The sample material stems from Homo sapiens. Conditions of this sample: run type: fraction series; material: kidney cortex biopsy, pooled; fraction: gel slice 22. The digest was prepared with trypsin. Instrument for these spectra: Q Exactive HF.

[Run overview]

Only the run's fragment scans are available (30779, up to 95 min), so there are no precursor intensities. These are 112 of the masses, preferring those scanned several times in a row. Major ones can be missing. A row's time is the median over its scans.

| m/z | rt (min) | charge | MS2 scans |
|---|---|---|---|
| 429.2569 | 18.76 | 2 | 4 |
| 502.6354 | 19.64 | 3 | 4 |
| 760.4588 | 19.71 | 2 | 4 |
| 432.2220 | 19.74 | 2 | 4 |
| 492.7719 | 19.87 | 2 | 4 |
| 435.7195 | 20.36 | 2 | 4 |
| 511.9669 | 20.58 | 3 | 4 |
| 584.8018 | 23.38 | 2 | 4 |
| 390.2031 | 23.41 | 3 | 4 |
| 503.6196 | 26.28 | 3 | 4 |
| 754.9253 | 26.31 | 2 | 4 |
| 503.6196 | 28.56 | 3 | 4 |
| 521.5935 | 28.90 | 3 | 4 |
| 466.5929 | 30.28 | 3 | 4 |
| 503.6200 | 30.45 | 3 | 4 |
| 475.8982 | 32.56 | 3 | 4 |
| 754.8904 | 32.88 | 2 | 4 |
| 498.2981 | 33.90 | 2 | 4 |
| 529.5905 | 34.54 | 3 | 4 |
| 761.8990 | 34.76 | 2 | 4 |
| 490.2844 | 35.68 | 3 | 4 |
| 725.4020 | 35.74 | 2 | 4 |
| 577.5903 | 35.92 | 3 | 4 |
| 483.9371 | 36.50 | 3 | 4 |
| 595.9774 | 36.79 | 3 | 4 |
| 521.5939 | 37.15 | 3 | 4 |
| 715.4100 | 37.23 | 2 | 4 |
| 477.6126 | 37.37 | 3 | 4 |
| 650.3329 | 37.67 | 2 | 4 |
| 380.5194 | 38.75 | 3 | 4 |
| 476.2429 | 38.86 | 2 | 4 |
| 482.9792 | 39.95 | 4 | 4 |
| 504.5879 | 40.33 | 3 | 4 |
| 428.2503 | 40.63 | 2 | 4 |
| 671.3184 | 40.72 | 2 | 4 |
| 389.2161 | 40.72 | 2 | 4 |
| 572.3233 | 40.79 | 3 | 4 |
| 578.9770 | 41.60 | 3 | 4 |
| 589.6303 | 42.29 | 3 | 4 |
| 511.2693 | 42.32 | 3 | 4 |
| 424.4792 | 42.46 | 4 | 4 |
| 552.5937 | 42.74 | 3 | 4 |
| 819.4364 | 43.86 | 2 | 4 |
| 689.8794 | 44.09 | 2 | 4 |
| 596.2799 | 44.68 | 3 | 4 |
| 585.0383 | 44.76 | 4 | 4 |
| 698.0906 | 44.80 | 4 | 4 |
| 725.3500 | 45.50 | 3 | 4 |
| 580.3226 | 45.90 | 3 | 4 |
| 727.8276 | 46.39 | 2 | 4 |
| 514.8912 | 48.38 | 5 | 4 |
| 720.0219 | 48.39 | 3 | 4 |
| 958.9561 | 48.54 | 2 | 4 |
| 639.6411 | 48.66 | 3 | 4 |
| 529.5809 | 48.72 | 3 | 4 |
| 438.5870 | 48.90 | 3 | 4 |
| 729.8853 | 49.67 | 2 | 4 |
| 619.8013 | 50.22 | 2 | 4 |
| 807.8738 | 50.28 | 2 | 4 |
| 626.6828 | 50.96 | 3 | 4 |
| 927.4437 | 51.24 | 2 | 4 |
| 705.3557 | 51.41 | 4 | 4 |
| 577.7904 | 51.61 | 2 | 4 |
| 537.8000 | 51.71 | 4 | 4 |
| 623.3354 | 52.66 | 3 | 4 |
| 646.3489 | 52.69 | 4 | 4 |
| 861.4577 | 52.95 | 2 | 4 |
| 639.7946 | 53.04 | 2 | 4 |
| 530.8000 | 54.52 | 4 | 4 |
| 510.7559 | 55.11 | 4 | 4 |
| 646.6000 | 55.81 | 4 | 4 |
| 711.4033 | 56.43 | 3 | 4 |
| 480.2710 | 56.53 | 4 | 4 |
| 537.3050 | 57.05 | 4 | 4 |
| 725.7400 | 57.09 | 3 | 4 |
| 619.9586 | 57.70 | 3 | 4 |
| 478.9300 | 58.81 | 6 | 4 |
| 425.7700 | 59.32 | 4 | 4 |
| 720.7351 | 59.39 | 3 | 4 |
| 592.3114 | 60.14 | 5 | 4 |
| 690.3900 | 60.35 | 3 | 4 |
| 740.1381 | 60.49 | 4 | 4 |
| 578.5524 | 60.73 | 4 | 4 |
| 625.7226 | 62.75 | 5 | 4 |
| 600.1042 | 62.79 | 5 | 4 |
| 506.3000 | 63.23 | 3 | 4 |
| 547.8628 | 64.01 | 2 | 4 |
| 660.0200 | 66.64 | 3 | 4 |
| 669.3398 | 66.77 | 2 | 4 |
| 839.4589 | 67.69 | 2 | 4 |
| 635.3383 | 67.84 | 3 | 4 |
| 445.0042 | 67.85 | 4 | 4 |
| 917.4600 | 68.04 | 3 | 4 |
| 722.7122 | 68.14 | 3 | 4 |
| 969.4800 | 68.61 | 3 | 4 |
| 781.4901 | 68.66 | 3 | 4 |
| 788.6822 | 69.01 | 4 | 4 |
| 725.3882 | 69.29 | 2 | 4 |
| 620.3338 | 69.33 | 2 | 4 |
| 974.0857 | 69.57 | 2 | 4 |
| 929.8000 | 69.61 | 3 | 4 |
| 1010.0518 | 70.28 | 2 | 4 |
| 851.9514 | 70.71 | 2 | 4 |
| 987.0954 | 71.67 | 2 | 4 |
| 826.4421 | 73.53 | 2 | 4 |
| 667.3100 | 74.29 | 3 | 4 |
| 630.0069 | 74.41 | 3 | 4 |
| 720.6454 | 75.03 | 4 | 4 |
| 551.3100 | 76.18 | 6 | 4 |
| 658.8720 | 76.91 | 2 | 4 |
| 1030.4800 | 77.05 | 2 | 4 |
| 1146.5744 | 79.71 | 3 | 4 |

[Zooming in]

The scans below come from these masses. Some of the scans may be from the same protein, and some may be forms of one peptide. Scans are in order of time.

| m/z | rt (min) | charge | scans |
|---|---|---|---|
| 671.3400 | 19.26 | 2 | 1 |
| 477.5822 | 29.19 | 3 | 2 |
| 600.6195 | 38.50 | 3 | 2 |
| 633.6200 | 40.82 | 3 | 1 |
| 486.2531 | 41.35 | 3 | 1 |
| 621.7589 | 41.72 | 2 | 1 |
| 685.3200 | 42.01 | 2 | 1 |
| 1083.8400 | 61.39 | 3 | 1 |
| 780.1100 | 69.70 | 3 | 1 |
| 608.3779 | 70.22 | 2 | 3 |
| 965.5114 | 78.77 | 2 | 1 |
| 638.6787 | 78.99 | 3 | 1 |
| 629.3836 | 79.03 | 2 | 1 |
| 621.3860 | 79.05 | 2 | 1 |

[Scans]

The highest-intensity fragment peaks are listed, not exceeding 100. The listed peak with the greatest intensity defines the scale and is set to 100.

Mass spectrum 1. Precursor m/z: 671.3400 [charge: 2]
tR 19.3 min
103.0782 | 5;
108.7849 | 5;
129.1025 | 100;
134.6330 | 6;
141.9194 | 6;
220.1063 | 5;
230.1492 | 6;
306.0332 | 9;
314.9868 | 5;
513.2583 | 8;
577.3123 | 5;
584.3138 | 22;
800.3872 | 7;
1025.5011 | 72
Putative IDs: {"KTSLM(+15.99)NQYVNK": "outside chance, 30%", "something unlisted": "favoured, 70%"}
What each peak is: [(129.1025, "y1-H2O"), (1025.5011, "y8"), (513.2583, "y8++"), (230.1492, "b2"), (577.3123, "b5")]

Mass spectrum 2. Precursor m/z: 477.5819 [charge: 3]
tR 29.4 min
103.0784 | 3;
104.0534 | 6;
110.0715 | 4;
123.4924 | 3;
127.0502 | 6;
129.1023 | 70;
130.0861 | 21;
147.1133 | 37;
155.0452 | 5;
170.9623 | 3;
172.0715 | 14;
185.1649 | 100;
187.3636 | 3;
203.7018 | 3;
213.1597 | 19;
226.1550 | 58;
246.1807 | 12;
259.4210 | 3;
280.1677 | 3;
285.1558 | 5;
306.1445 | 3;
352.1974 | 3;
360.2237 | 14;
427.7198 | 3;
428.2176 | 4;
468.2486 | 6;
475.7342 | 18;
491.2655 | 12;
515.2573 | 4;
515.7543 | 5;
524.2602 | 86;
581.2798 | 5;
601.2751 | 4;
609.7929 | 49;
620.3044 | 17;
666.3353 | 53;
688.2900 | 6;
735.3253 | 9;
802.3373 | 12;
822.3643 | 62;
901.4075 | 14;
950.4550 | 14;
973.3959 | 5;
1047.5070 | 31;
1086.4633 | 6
Putative IDs: {"VLGNPKSDEMNVK": "secure, 99%"}
What each peak is: [(185.1649, "a2"), (524.2602, "y9++"), (129.1023, "y1-H2O"), (822.3643, "y7"), (226.1550, "internal-PK"), (666.3353, "y12++"), (609.7929, "y11++"), (147.1133, "y1"), (1047.5070, "y9"), (130.0861, "y1-NH3"), (213.1597, "b2"), (475.7342, "y8++"), (620.3044, "y5"), (172.0715, "internal-GN"), (950.4550, "y8"), (360.2237, "y3"), (246.1807, "y2"), (491.2655, "y4"), (735.3253, "y6"), (104.0534, "imm(M)"), (285.1558, "internal-LGN"), (581.2798, "y10++"), (515.7543, "y9-H2O++ M+1"), (515.2573, "y9-H2O++"), (601.2751, "y11-NH3++")]

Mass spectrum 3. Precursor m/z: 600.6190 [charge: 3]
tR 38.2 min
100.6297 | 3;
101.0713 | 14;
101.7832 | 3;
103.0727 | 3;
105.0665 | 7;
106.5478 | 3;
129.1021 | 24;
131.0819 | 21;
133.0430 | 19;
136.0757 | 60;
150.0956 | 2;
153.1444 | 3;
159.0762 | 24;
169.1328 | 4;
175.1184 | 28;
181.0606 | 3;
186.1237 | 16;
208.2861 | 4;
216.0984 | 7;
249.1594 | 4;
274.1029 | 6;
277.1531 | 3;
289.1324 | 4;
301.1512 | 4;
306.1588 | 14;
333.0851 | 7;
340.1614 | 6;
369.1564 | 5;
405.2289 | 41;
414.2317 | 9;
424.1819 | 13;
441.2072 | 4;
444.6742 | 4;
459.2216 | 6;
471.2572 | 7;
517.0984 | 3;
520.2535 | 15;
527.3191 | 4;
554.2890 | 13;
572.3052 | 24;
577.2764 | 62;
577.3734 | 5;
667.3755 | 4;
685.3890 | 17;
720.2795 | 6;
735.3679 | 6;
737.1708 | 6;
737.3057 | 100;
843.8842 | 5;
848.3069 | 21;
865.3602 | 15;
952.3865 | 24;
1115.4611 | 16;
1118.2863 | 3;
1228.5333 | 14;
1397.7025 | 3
Putative IDs: {"TGDGKILYSQC(+57.02)GDVMR": "secure, 99%"}
What each peak is: [(737.3057, "y6"), (577.2764, "y5"), (136.0757, "imm(Y)"), (405.2289, "y3"), (175.1184, "y1"), (952.3865, "y8"), (572.3052, "b6"), (159.0762, "b2"), (131.0819, "a2"), (133.0430, "imm(C(cam))"), (685.3890, "b7"), (1115.4611, "y9"), (186.1237, "internal-GK"), (865.3602, "y7"), (520.2535, "y4"), (306.1588, "y2"), (1228.5333, "y10"), (101.0713, "imm(Q)"), (554.2890, "b6-H2O"), (424.1819, "y7-H2O++"), (414.2317, "internal-DGKI"), (333.0851, "internal-C(+57.02)GD"), (216.0984, "internal-SQ"), (459.2216, "b5"), (274.1029, "b3"), (735.3679, "y12++"), (720.2795, "y6-NH3"), (369.1564, "y6++"), (667.3755, "b7-H2O"), (249.1594, "internal-LY-CO"), (289.1324, "y2-NH3"), (441.2072, "b5-H2O"), (301.1512, "internal-DGK"), (277.1531, "internal-LY")]

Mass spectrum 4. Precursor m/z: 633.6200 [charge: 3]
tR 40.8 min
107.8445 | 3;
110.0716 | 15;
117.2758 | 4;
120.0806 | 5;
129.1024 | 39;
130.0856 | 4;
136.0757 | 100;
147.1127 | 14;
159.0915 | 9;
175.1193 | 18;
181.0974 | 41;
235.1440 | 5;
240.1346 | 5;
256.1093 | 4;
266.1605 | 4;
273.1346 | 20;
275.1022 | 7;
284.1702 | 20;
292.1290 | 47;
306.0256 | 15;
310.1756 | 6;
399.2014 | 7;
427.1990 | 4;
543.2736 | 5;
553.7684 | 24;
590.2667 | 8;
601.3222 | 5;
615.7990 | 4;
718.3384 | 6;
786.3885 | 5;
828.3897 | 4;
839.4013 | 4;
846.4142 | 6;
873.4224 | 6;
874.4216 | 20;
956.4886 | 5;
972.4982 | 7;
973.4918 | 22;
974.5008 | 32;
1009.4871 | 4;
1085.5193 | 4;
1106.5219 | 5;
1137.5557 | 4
Putative IDs: {"NWYVDDPYQKYHDR": "secure, 99%"}
What each peak is: [(136.0757, "imm(Y)"), (553.7684, "y8++"), (273.1346, "a2"), (175.1193, "y1"), (110.0716, "imm(H)"), (159.0915, "imm(W)"), (590.2667, "y4"), (846.4142, "y6"), (718.3384, "y11++"), (1106.5219, "y8"), (1009.4871, "y7"), (427.1990, "y3")]

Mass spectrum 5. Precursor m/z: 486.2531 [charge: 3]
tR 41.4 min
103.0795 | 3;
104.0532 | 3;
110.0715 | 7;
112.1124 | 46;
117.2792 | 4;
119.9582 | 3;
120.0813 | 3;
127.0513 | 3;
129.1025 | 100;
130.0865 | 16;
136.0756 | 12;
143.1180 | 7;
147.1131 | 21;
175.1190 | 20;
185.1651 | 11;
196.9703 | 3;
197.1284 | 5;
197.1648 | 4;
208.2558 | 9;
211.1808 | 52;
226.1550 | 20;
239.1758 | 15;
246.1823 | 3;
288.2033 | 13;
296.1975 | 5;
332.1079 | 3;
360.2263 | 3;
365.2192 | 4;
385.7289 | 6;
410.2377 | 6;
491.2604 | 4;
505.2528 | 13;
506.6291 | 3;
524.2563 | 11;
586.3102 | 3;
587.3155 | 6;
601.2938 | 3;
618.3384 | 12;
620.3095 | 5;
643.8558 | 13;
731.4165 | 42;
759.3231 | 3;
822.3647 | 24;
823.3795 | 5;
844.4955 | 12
Relative to scan 2, this peptide measures about 26.01 Da heavier. The peaks in common include scan 2's y1, y2, y3, y4, y5, y7 and y9++. Shifted by that mass: that scan's b2 to 239.1758.
Putative IDs: {"(+26.02)-VLGNPKSDEMNVK": "probable, 85%", "something unlisted": "outside chance, 15%"}
What each peak is: [(129.1025, "y1-H2O"), (211.1808, "a2"), (822.3647, "y7"), (147.1131, "y1"), (130.0865, "y1-NH3"), (239.1758, "b2"), (524.2563, "y9++"), (410.2377, "b4"), (296.1975, "b3"), (620.3095, "y5"), (491.2604, "y4"), (360.2263, "y3"), (332.1079, "internal-SDE"), (104.0532, "imm(M)"), (246.1823, "y2")]

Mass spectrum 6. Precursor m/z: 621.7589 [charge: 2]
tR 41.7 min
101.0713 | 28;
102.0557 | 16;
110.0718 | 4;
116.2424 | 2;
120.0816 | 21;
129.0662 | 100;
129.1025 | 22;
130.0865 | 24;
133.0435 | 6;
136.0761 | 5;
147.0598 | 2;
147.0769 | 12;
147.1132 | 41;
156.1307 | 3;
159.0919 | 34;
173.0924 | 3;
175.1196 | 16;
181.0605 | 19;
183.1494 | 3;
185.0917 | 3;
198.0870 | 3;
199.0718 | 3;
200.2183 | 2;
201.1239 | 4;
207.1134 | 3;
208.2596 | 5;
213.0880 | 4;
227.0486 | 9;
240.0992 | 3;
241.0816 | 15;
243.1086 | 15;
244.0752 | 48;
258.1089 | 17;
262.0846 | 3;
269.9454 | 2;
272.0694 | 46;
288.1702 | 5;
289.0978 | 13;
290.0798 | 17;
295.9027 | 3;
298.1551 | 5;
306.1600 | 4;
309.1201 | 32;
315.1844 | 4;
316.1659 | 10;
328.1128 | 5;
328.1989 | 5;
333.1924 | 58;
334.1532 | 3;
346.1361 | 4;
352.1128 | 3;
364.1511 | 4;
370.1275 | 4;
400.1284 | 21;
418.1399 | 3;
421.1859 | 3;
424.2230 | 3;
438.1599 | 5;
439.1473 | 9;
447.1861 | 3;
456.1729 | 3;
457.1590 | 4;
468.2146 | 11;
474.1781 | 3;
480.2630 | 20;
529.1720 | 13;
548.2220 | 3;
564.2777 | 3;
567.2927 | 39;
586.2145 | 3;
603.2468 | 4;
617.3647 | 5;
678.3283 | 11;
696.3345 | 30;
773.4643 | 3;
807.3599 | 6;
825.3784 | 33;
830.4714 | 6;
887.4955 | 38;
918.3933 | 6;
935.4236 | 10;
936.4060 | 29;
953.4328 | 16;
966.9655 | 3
Putative IDs: {"EC(+57.02)QEESFWK": "secure, 99%"}
What each peak is: [(333.1924, "y2"), (272.0694, "b2-H2O"), (147.1132, "y1"), (567.2927, "y4"), (159.0919, "imm(W)"), (825.3784, "y6"), (696.3345, "y5"), (936.4060, "y7-NH3"), (101.0713, "imm(Q)"), (130.0865, "y1-NH3"), (129.1025, "y1-H2O"), (120.0816, "imm(F)"), (400.1284, "b3-H2O"), (480.2630, "y3"), (290.0798, "b2"), (258.1089, "internal-QE"), (102.0557, "a1"), (953.4328, "y7"), (289.0978, "internal-C(+57.02)Q"), (529.1720, "b4-H2O"), (468.2146, "y7-H2O++"), (678.3283, "y5-H2O"), (935.4236, "y7-H2O"), (316.1659, "y2-NH3"), (807.3599, "y6-H2O"), (133.0435, "imm(C(cam))"), (364.1511, "internal-ESF"), (306.1600, "internal-FW-CO"), (315.1844, "y2-H2O"), (240.0992, "internal-QE-H2O"), (418.1399, "b3"), (421.1859, "internal-SFW"), (334.1532, "internal-FW"), (262.0846, "a2")]
Likely co-fragmented peptide: AGNLGGGVVTIER, 2+, precursor 621.84. Ions: b2 129.0662, y1 175.1196, b3 243.1086, y5 617.3647, y8 830.4714, y9 887.4955

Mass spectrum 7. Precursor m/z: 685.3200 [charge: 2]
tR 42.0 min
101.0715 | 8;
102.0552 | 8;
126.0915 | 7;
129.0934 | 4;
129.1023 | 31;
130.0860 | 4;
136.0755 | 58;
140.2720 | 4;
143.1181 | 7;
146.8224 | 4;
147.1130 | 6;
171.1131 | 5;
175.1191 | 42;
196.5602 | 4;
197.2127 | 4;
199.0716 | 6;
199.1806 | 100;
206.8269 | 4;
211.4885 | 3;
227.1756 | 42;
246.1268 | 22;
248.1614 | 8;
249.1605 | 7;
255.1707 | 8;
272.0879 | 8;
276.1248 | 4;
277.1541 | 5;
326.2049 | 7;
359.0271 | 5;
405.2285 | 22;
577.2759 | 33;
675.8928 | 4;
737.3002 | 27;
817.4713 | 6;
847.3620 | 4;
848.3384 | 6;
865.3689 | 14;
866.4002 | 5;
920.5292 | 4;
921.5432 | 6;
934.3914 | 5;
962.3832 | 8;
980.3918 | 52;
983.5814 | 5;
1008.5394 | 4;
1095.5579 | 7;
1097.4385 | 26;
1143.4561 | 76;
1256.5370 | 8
Relative to scan 3, this peptide measures about 430.21 Da lighter. The peaks in common include scan 3's y1, y3, y5, y6 and y7.
Putative IDs: {"ILYS(+27.99)QC(+57.02)GDVMR": "probable, 90%"}
What each peak is: [(199.1806, "a2"), (1143.4561, "y9"), (136.0755, "imm(Y)"), (980.3918, "y8"), (227.1756, "b2"), (175.1191, "y1"), (577.2759, "y5"), (737.3002, "y6"), (405.2285, "y3"), (865.3689, "y7"), (962.3832, "y8-H2O"), (101.0715, "imm(Q)"), (1256.5370, "y10"), (249.1605, "internal-LY-CO"), (848.3384, "y7-NH3"), (277.1541, "internal-LY"), (847.3620, "y7-H2O")]

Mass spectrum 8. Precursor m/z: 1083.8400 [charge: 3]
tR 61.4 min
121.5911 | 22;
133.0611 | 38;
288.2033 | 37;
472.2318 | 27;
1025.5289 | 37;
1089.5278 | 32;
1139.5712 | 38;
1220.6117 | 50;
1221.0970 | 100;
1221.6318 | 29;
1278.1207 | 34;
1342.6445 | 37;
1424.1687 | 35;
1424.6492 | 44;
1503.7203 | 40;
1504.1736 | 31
Putative IDs: {"DQGTYEDYVEGLRVFDKEGN(+0.98)GTVMGAEIR": "outside chance, 15%", "DQGTYEDYVEGLRVFDKEGNGTVMGAEIR via the M+1 peak": "outside chance, 10%", "something unlisted": "favoured, 75%"}
What each peak is (best match): [(1221.0970, "y22++"), (1424.6492, "y25++"), (1503.7203, "y27++"), (1139.5712, "y21++"), (288.2033, "y2"), (1025.5289, "y19++")]

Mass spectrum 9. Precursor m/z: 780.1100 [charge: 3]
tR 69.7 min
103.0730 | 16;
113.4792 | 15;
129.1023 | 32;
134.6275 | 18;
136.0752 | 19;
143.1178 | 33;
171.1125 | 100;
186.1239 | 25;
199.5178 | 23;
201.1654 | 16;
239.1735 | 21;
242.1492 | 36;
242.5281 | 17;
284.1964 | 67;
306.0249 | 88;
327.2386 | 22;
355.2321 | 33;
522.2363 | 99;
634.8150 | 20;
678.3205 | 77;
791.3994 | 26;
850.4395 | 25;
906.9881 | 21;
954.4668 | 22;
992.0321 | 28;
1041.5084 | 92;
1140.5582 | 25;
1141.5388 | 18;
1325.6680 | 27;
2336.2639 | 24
Putative IDs: {"VALAGLLGFGLGKVSYIGVC(+57.02)QSK via the M+1 peak": "secure, 99%"}
What each peak is: [(171.1125, "b2"), (522.2363, "y4"), (1041.5084, "y9"), (678.3205, "y6"), (284.1964, "b3"), (242.1492, "internal-LAG"), (355.2321, "b4"), (143.1178, "a2"), (129.1023, "y1-H2O"), (992.0321, "y19++"), (1325.6680, "y12"), (791.3994, "y7"), (850.4395, "y16++"), (186.1239, "internal-GK"), (1140.5582, "y10"), (954.4668, "y8"), (327.2386, "a4"), (906.9881, "y17++"), (136.0752, "imm(Y)")]

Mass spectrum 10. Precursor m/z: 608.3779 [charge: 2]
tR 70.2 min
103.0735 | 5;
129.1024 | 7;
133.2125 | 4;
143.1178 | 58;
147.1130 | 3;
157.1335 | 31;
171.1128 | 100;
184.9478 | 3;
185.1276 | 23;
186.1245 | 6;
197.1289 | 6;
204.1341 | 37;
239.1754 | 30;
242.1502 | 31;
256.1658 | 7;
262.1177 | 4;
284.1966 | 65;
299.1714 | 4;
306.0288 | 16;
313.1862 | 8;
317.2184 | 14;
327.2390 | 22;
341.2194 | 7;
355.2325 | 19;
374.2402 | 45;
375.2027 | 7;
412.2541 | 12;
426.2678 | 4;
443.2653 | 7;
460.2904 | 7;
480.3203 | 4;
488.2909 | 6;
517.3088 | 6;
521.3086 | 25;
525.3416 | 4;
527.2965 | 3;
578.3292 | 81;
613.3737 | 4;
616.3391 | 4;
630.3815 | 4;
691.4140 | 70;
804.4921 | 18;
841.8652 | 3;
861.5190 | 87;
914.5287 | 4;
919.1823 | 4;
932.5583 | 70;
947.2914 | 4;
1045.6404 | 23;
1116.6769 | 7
Putative IDs: {"VALAGLLGFGLGK": "secure, 99%"}
What each peak is: [(171.1128, "b2"), (861.5190, "y9"), (578.3292, "y6"), (691.4140, "y7"), (932.5583, "y10"), (284.1966, "b3"), (143.1178, "a2"), (374.2402, "y4"), (204.1341, "y2"), (157.1335, "internal-AL-CO"), (242.1502, "internal-LAG"), (521.3086, "y5"), (185.1276, "internal-AL"), (1045.6404, "y11"), (327.2390, "a4"), (355.2325, "b4"), (804.4921, "y8"), (317.2184, "y3"), (412.2541, "b5"), (313.1862, "internal-ALAG"), (375.2027, "internal-LGFG"), (1116.6769, "y12"), (341.2194, "internal-GLLG"), (129.1024, "y1-H2O"), (256.1658, "internal-ALA"), (186.1245, "y2-H2O"), (525.3416, "b6"), (262.1177, "internal-GFG"), (147.1130, "y1")]

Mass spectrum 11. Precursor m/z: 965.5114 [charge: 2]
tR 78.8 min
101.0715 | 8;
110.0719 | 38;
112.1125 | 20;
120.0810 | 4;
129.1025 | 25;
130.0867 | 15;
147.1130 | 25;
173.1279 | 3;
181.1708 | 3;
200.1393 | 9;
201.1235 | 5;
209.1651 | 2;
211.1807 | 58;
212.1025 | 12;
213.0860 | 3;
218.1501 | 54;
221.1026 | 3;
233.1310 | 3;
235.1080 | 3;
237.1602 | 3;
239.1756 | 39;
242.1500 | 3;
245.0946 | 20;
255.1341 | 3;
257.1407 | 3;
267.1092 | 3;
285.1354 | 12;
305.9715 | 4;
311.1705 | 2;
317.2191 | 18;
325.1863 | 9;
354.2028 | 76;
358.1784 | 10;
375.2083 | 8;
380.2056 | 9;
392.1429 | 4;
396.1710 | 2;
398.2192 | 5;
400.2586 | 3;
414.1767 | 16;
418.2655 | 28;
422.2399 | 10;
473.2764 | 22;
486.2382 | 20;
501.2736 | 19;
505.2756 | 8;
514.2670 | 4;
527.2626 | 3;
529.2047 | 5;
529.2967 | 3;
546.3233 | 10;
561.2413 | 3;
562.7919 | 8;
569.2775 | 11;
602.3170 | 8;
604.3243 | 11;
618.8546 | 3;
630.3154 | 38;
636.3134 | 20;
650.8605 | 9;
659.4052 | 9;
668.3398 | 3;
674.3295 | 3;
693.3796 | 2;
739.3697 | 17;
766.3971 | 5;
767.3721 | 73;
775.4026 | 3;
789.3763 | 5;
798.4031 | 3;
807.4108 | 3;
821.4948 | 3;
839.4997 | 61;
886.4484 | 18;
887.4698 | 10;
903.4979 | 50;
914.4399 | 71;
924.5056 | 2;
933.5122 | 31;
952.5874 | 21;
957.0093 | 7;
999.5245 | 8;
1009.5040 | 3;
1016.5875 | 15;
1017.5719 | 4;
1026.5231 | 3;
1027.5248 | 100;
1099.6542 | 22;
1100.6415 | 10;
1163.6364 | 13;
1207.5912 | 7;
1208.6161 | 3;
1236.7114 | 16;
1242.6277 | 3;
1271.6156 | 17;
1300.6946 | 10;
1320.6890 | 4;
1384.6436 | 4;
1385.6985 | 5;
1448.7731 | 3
Putative IDs: {"(+26.02)-VLDFEHFLPM(+15.99)LQTVAK": "probable, 90%"}
What each peak is: [(1027.5248, "b8"), (354.2028, "b3"), (767.3721, "b6"), (914.4399, "b7"), (839.4997, "y8-CH4SO"), (211.1807, "a2"), (218.1501, "y2"), (903.4979, "y8"), (239.1756, "b2"), (110.0719, "imm(H)"), (630.3154, "b5"), (933.5122, "precursor-CH4SO++"), (418.2655, "y4"), (147.1130, "y1"), (129.1025, "y1-H2O"), (1099.6542, "y10-CH4SO"), (473.2764, "a4"), (952.5874, "y9-CH4SO"), (486.2382, "internal-PM(+15.99)LQ"), (245.0946, "internal-PM(+15.99)"), (636.3134, "b10++"), (501.2736, "b4"), (317.2191, "y3"), (886.4484, "a7"), (1271.6156, "b10"), (1236.7114, "y11-CH4SO"), (414.1767, "internal-FEH"), (1016.5875, "y9"), (130.0867, "y1-NH3"), (1163.6364, "y10"), (285.1354, "internal-HF"), (1300.6946, "y11"), (546.3233, "y5"), (358.1784, "internal-LPM(+15.99)"), (200.1393, "y2-H2O"), (650.8605, "y11++"), (659.4052, "y6"), (602.3170, "a5"), (999.5245, "a8"), (101.0715, "imm(Q)"), (562.7919, "b9++"), (957.0093, "precursor-NH3++"), (398.2192, "internal-HFL"), (201.1235, "y2-NH3"), (529.2047, "internal-DFEH"), (514.2670, "b8++"), (120.0810, "imm(F)"), (392.1429, "internal-DFE"), (527.2626, "internal-EHFL"), (257.1407, "internal-HF-CO"), (529.2967, "y5-NH3"), (1009.5040, "b8-H2O"), (267.1092, "internal-EH"), (400.2586, "y4-H2O"), (242.1500, "internal-LQ"), (798.4031, "b13-H2O++"), (807.4108, "b13++")]

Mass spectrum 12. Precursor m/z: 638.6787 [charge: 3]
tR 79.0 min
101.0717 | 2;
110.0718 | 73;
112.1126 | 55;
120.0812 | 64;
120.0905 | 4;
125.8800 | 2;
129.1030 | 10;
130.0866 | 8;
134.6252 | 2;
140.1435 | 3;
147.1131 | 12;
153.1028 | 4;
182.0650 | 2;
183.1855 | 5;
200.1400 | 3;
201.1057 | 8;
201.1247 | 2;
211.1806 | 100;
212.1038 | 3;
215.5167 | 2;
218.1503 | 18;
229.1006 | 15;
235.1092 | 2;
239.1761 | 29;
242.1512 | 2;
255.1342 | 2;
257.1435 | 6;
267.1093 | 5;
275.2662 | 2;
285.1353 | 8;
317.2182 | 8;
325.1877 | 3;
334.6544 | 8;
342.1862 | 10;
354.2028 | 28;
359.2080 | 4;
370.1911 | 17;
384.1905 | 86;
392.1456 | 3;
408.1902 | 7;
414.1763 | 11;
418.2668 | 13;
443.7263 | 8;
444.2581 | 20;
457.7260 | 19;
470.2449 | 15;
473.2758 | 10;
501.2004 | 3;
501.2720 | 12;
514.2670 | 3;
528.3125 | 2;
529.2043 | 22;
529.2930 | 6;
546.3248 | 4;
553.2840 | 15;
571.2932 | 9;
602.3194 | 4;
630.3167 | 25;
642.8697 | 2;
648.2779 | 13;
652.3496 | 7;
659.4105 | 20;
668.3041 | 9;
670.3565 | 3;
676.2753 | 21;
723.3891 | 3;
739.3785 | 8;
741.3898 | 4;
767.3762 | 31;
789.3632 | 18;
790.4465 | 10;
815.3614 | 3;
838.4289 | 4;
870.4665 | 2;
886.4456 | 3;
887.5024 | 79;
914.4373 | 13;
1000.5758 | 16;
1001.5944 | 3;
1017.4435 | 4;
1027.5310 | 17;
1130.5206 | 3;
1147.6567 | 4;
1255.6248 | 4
Compared with scan 11, the neutral mass is about 15.99 Da lighter. Shared peaks include scan 11's b8, b8++, y1, y2, y3, y4, y5 and y6. Shifted by that mass, divided by the ion's charge: scan 11's b10 to 1255.6248, y8 to 887.5024, y9 to 1000.5758, y10 to 1147.6567, y11++ to 642.8697.
Putative IDs: {"(+26.02)-VLDFEHFLPMLQTVAK": "probable, 90%"}
What each peak is: [(211.1806, "a2"), (384.1905, "b6++"), (887.5024, "y8"), (110.0718, "imm(H)"), (120.0812, "imm(F)"), (767.3762, "b6"), (239.1761, "b2"), (354.2028, "b3"), (630.3167, "b5"), (529.2043, "internal-DFEH"), (659.4105, "y6"), (444.2581, "y8++"), (457.7260, "b7++"), (218.1503, "y2"), (1027.5310, "b8"), (1000.5758, "y9"), (229.1006, "internal-PM"), (470.2449, "internal-PMLQ"), (418.2668, "y4"), (914.4373, "b7"), (501.2720, "b4"), (147.1131, "y1"), (414.1763, "internal-FEH"), (129.1030, "y1-H2O"), (790.4465, "y7"), (473.2758, "a4"), (342.1862, "internal-LPM"), (571.2932, "internal-PMLQT"), (130.0866, "y1-NH3"), (201.1057, "internal-PM-CO"), (317.2182, "y3"), (285.1353, "internal-HF"), (739.3785, "a6"), (529.2930, "y5-NH3"), (267.1093, "internal-EH"), (546.3248, "y5"), (838.4289, "y14++"), (1147.6567, "y10"), (1255.6248, "b10"), (602.3194, "a5"), (392.1456, "internal-DFE"), (670.3565, "internal-PMLQTV"), (886.4456, "a7"), (514.2670, "b8++"), (200.1400, "y2-H2O"), (642.8697, "y11++"), (528.3125, "y5-H2O"), (870.4665, "y8-NH3"), (242.1512, "internal-LQ"), (101.0717, "imm(Q)"), (201.1247, "y2-NH3")]

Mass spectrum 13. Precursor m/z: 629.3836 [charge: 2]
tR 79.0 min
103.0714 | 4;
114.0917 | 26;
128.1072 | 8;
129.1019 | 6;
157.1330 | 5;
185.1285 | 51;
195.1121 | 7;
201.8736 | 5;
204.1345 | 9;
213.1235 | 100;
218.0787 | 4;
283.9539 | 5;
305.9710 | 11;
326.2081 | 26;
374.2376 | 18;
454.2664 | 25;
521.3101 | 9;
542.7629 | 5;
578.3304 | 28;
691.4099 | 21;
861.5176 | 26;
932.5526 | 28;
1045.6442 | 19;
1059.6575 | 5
Relative to scan 10, the neutral mass is about 42.01 Da heavier. Shared peaks include that scan's y2, y4, y5, y6, y7, y9, y10 and y11. Moved by the same mass: that scan's b2 to 213.1235, b3 to 326.2081, b5 to 454.2664.
Putative IDs: {"(+42.01)-VALAGLLGFGLGK": "probable, 85%", "something unlisted": "outside chance, 15%"}
What each peak is: [(213.1235, "b2"), (185.1285, "a2"), (932.5526, "y10"), (578.3304, "y6"), (114.0917, "a1"), (326.2081, "b3"), (861.5176, "y9"), (454.2664, "b5"), (691.4099, "y7"), (1045.6442, "y11"), (374.2376, "y4"), (204.1345, "y2"), (521.3101, "y5"), (195.1121, "b2-H2O"), (129.1019, "y1-H2O")]

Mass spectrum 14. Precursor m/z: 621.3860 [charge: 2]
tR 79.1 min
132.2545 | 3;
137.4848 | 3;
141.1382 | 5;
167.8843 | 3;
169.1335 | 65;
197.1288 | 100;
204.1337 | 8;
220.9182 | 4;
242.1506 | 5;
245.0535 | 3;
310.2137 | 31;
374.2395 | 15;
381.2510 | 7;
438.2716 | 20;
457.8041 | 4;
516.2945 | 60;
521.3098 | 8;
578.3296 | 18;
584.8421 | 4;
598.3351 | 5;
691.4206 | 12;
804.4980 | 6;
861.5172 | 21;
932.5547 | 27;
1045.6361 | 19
Relative to scan 10, this peptide measures about 26.02 Da heavier. The peaks in common include that scan's y4, y5, y6, y7, y8, y9, y10 and y11. Shifted by that mass: scan 10's b2 to 197.1288, b3 to 310.2137, b4 to 381.2510, b5 to 438.2716.
Putative IDs: {"(+26.02)-VALAGLLGFGLGK": "probable, 85%", "something unlisted": "outside chance, 15%"}
What each peak is: [(197.1288, "b2"), (169.1335, "a2"), (310.2137, "b3"), (932.5547, "y10"), (861.5172, "y9"), (438.2716, "b5"), (1045.6361, "y11"), (578.3296, "y6"), (374.2395, "y4"), (691.4206, "y7"), (204.1337, "y2"), (521.3098, "y5"), (381.2510, "b4"), (804.4980, "y8"), (242.1506, "internal-LAG")]

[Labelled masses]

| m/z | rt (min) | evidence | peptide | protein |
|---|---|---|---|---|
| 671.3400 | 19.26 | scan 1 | KTSLM(+15.99)NQYVNK (only a guess) | RAB7A, if the peptide is right |
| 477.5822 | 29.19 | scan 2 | VLGNPKSDEMNVK | MYL6 |
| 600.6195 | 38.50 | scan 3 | TGDGKILYSQC(+57.02)GDVMR | MYL6 |
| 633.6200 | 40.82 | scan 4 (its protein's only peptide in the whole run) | NWYVDDPYQKYHDR | MRPL35 (rests on one peptide) |
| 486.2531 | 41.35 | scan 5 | (+26.02)-VLGNPKSDEMNVK | MYL6 |
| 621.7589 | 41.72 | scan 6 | EC(+57.02)QEESFWK | OCIAD2 |
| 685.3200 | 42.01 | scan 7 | ILYS(+27.99)QC(+57.02)GDVMR | MYL6 (or a close relative) |
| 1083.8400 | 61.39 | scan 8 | DQGTYEDYVEGLRVFDKEGN(+0.98)GTVMGAEIR (only a guess) | MYL6, if the peptide is right |
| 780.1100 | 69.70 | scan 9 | VALAGLLGFGLGKVSYIGVC(+57.02)QSK via the M+1 peak | OCIAD2 |
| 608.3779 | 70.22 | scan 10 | VALAGLLGFGLGK | OCIAD2 |
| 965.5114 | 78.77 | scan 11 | (+26.02)-VLDFEHFLPM(+15.99)LQTVAK | MYL6 |
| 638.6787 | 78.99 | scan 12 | (+26.02)-VLDFEHFLPMLQTVAK | MYL6 |
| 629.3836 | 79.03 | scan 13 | (+42.01)-VALAGLLGFGLGK | OCIAD2 |
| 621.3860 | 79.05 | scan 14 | (+26.02)-VALAGLLGFGLGK | OCIAD2 |

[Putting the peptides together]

- Scans 2, 3, 5, 7, 11 and 12: 4 peptides of Myosin light polypeptide 6 (MYL6, P60660). These scans cover residues 22-37 and 51-79 of its 151 residues. 1 of the peptides could also come from a close relative. Scan 8 may belong here too.
- Scans 6, 9, 10, 13 and 14: 3 peptides of OCIA domain-containing protein 2 (OCIAD2, Q56VL3). These scans cover residues 45-53 and 87-109 of its 154 residues.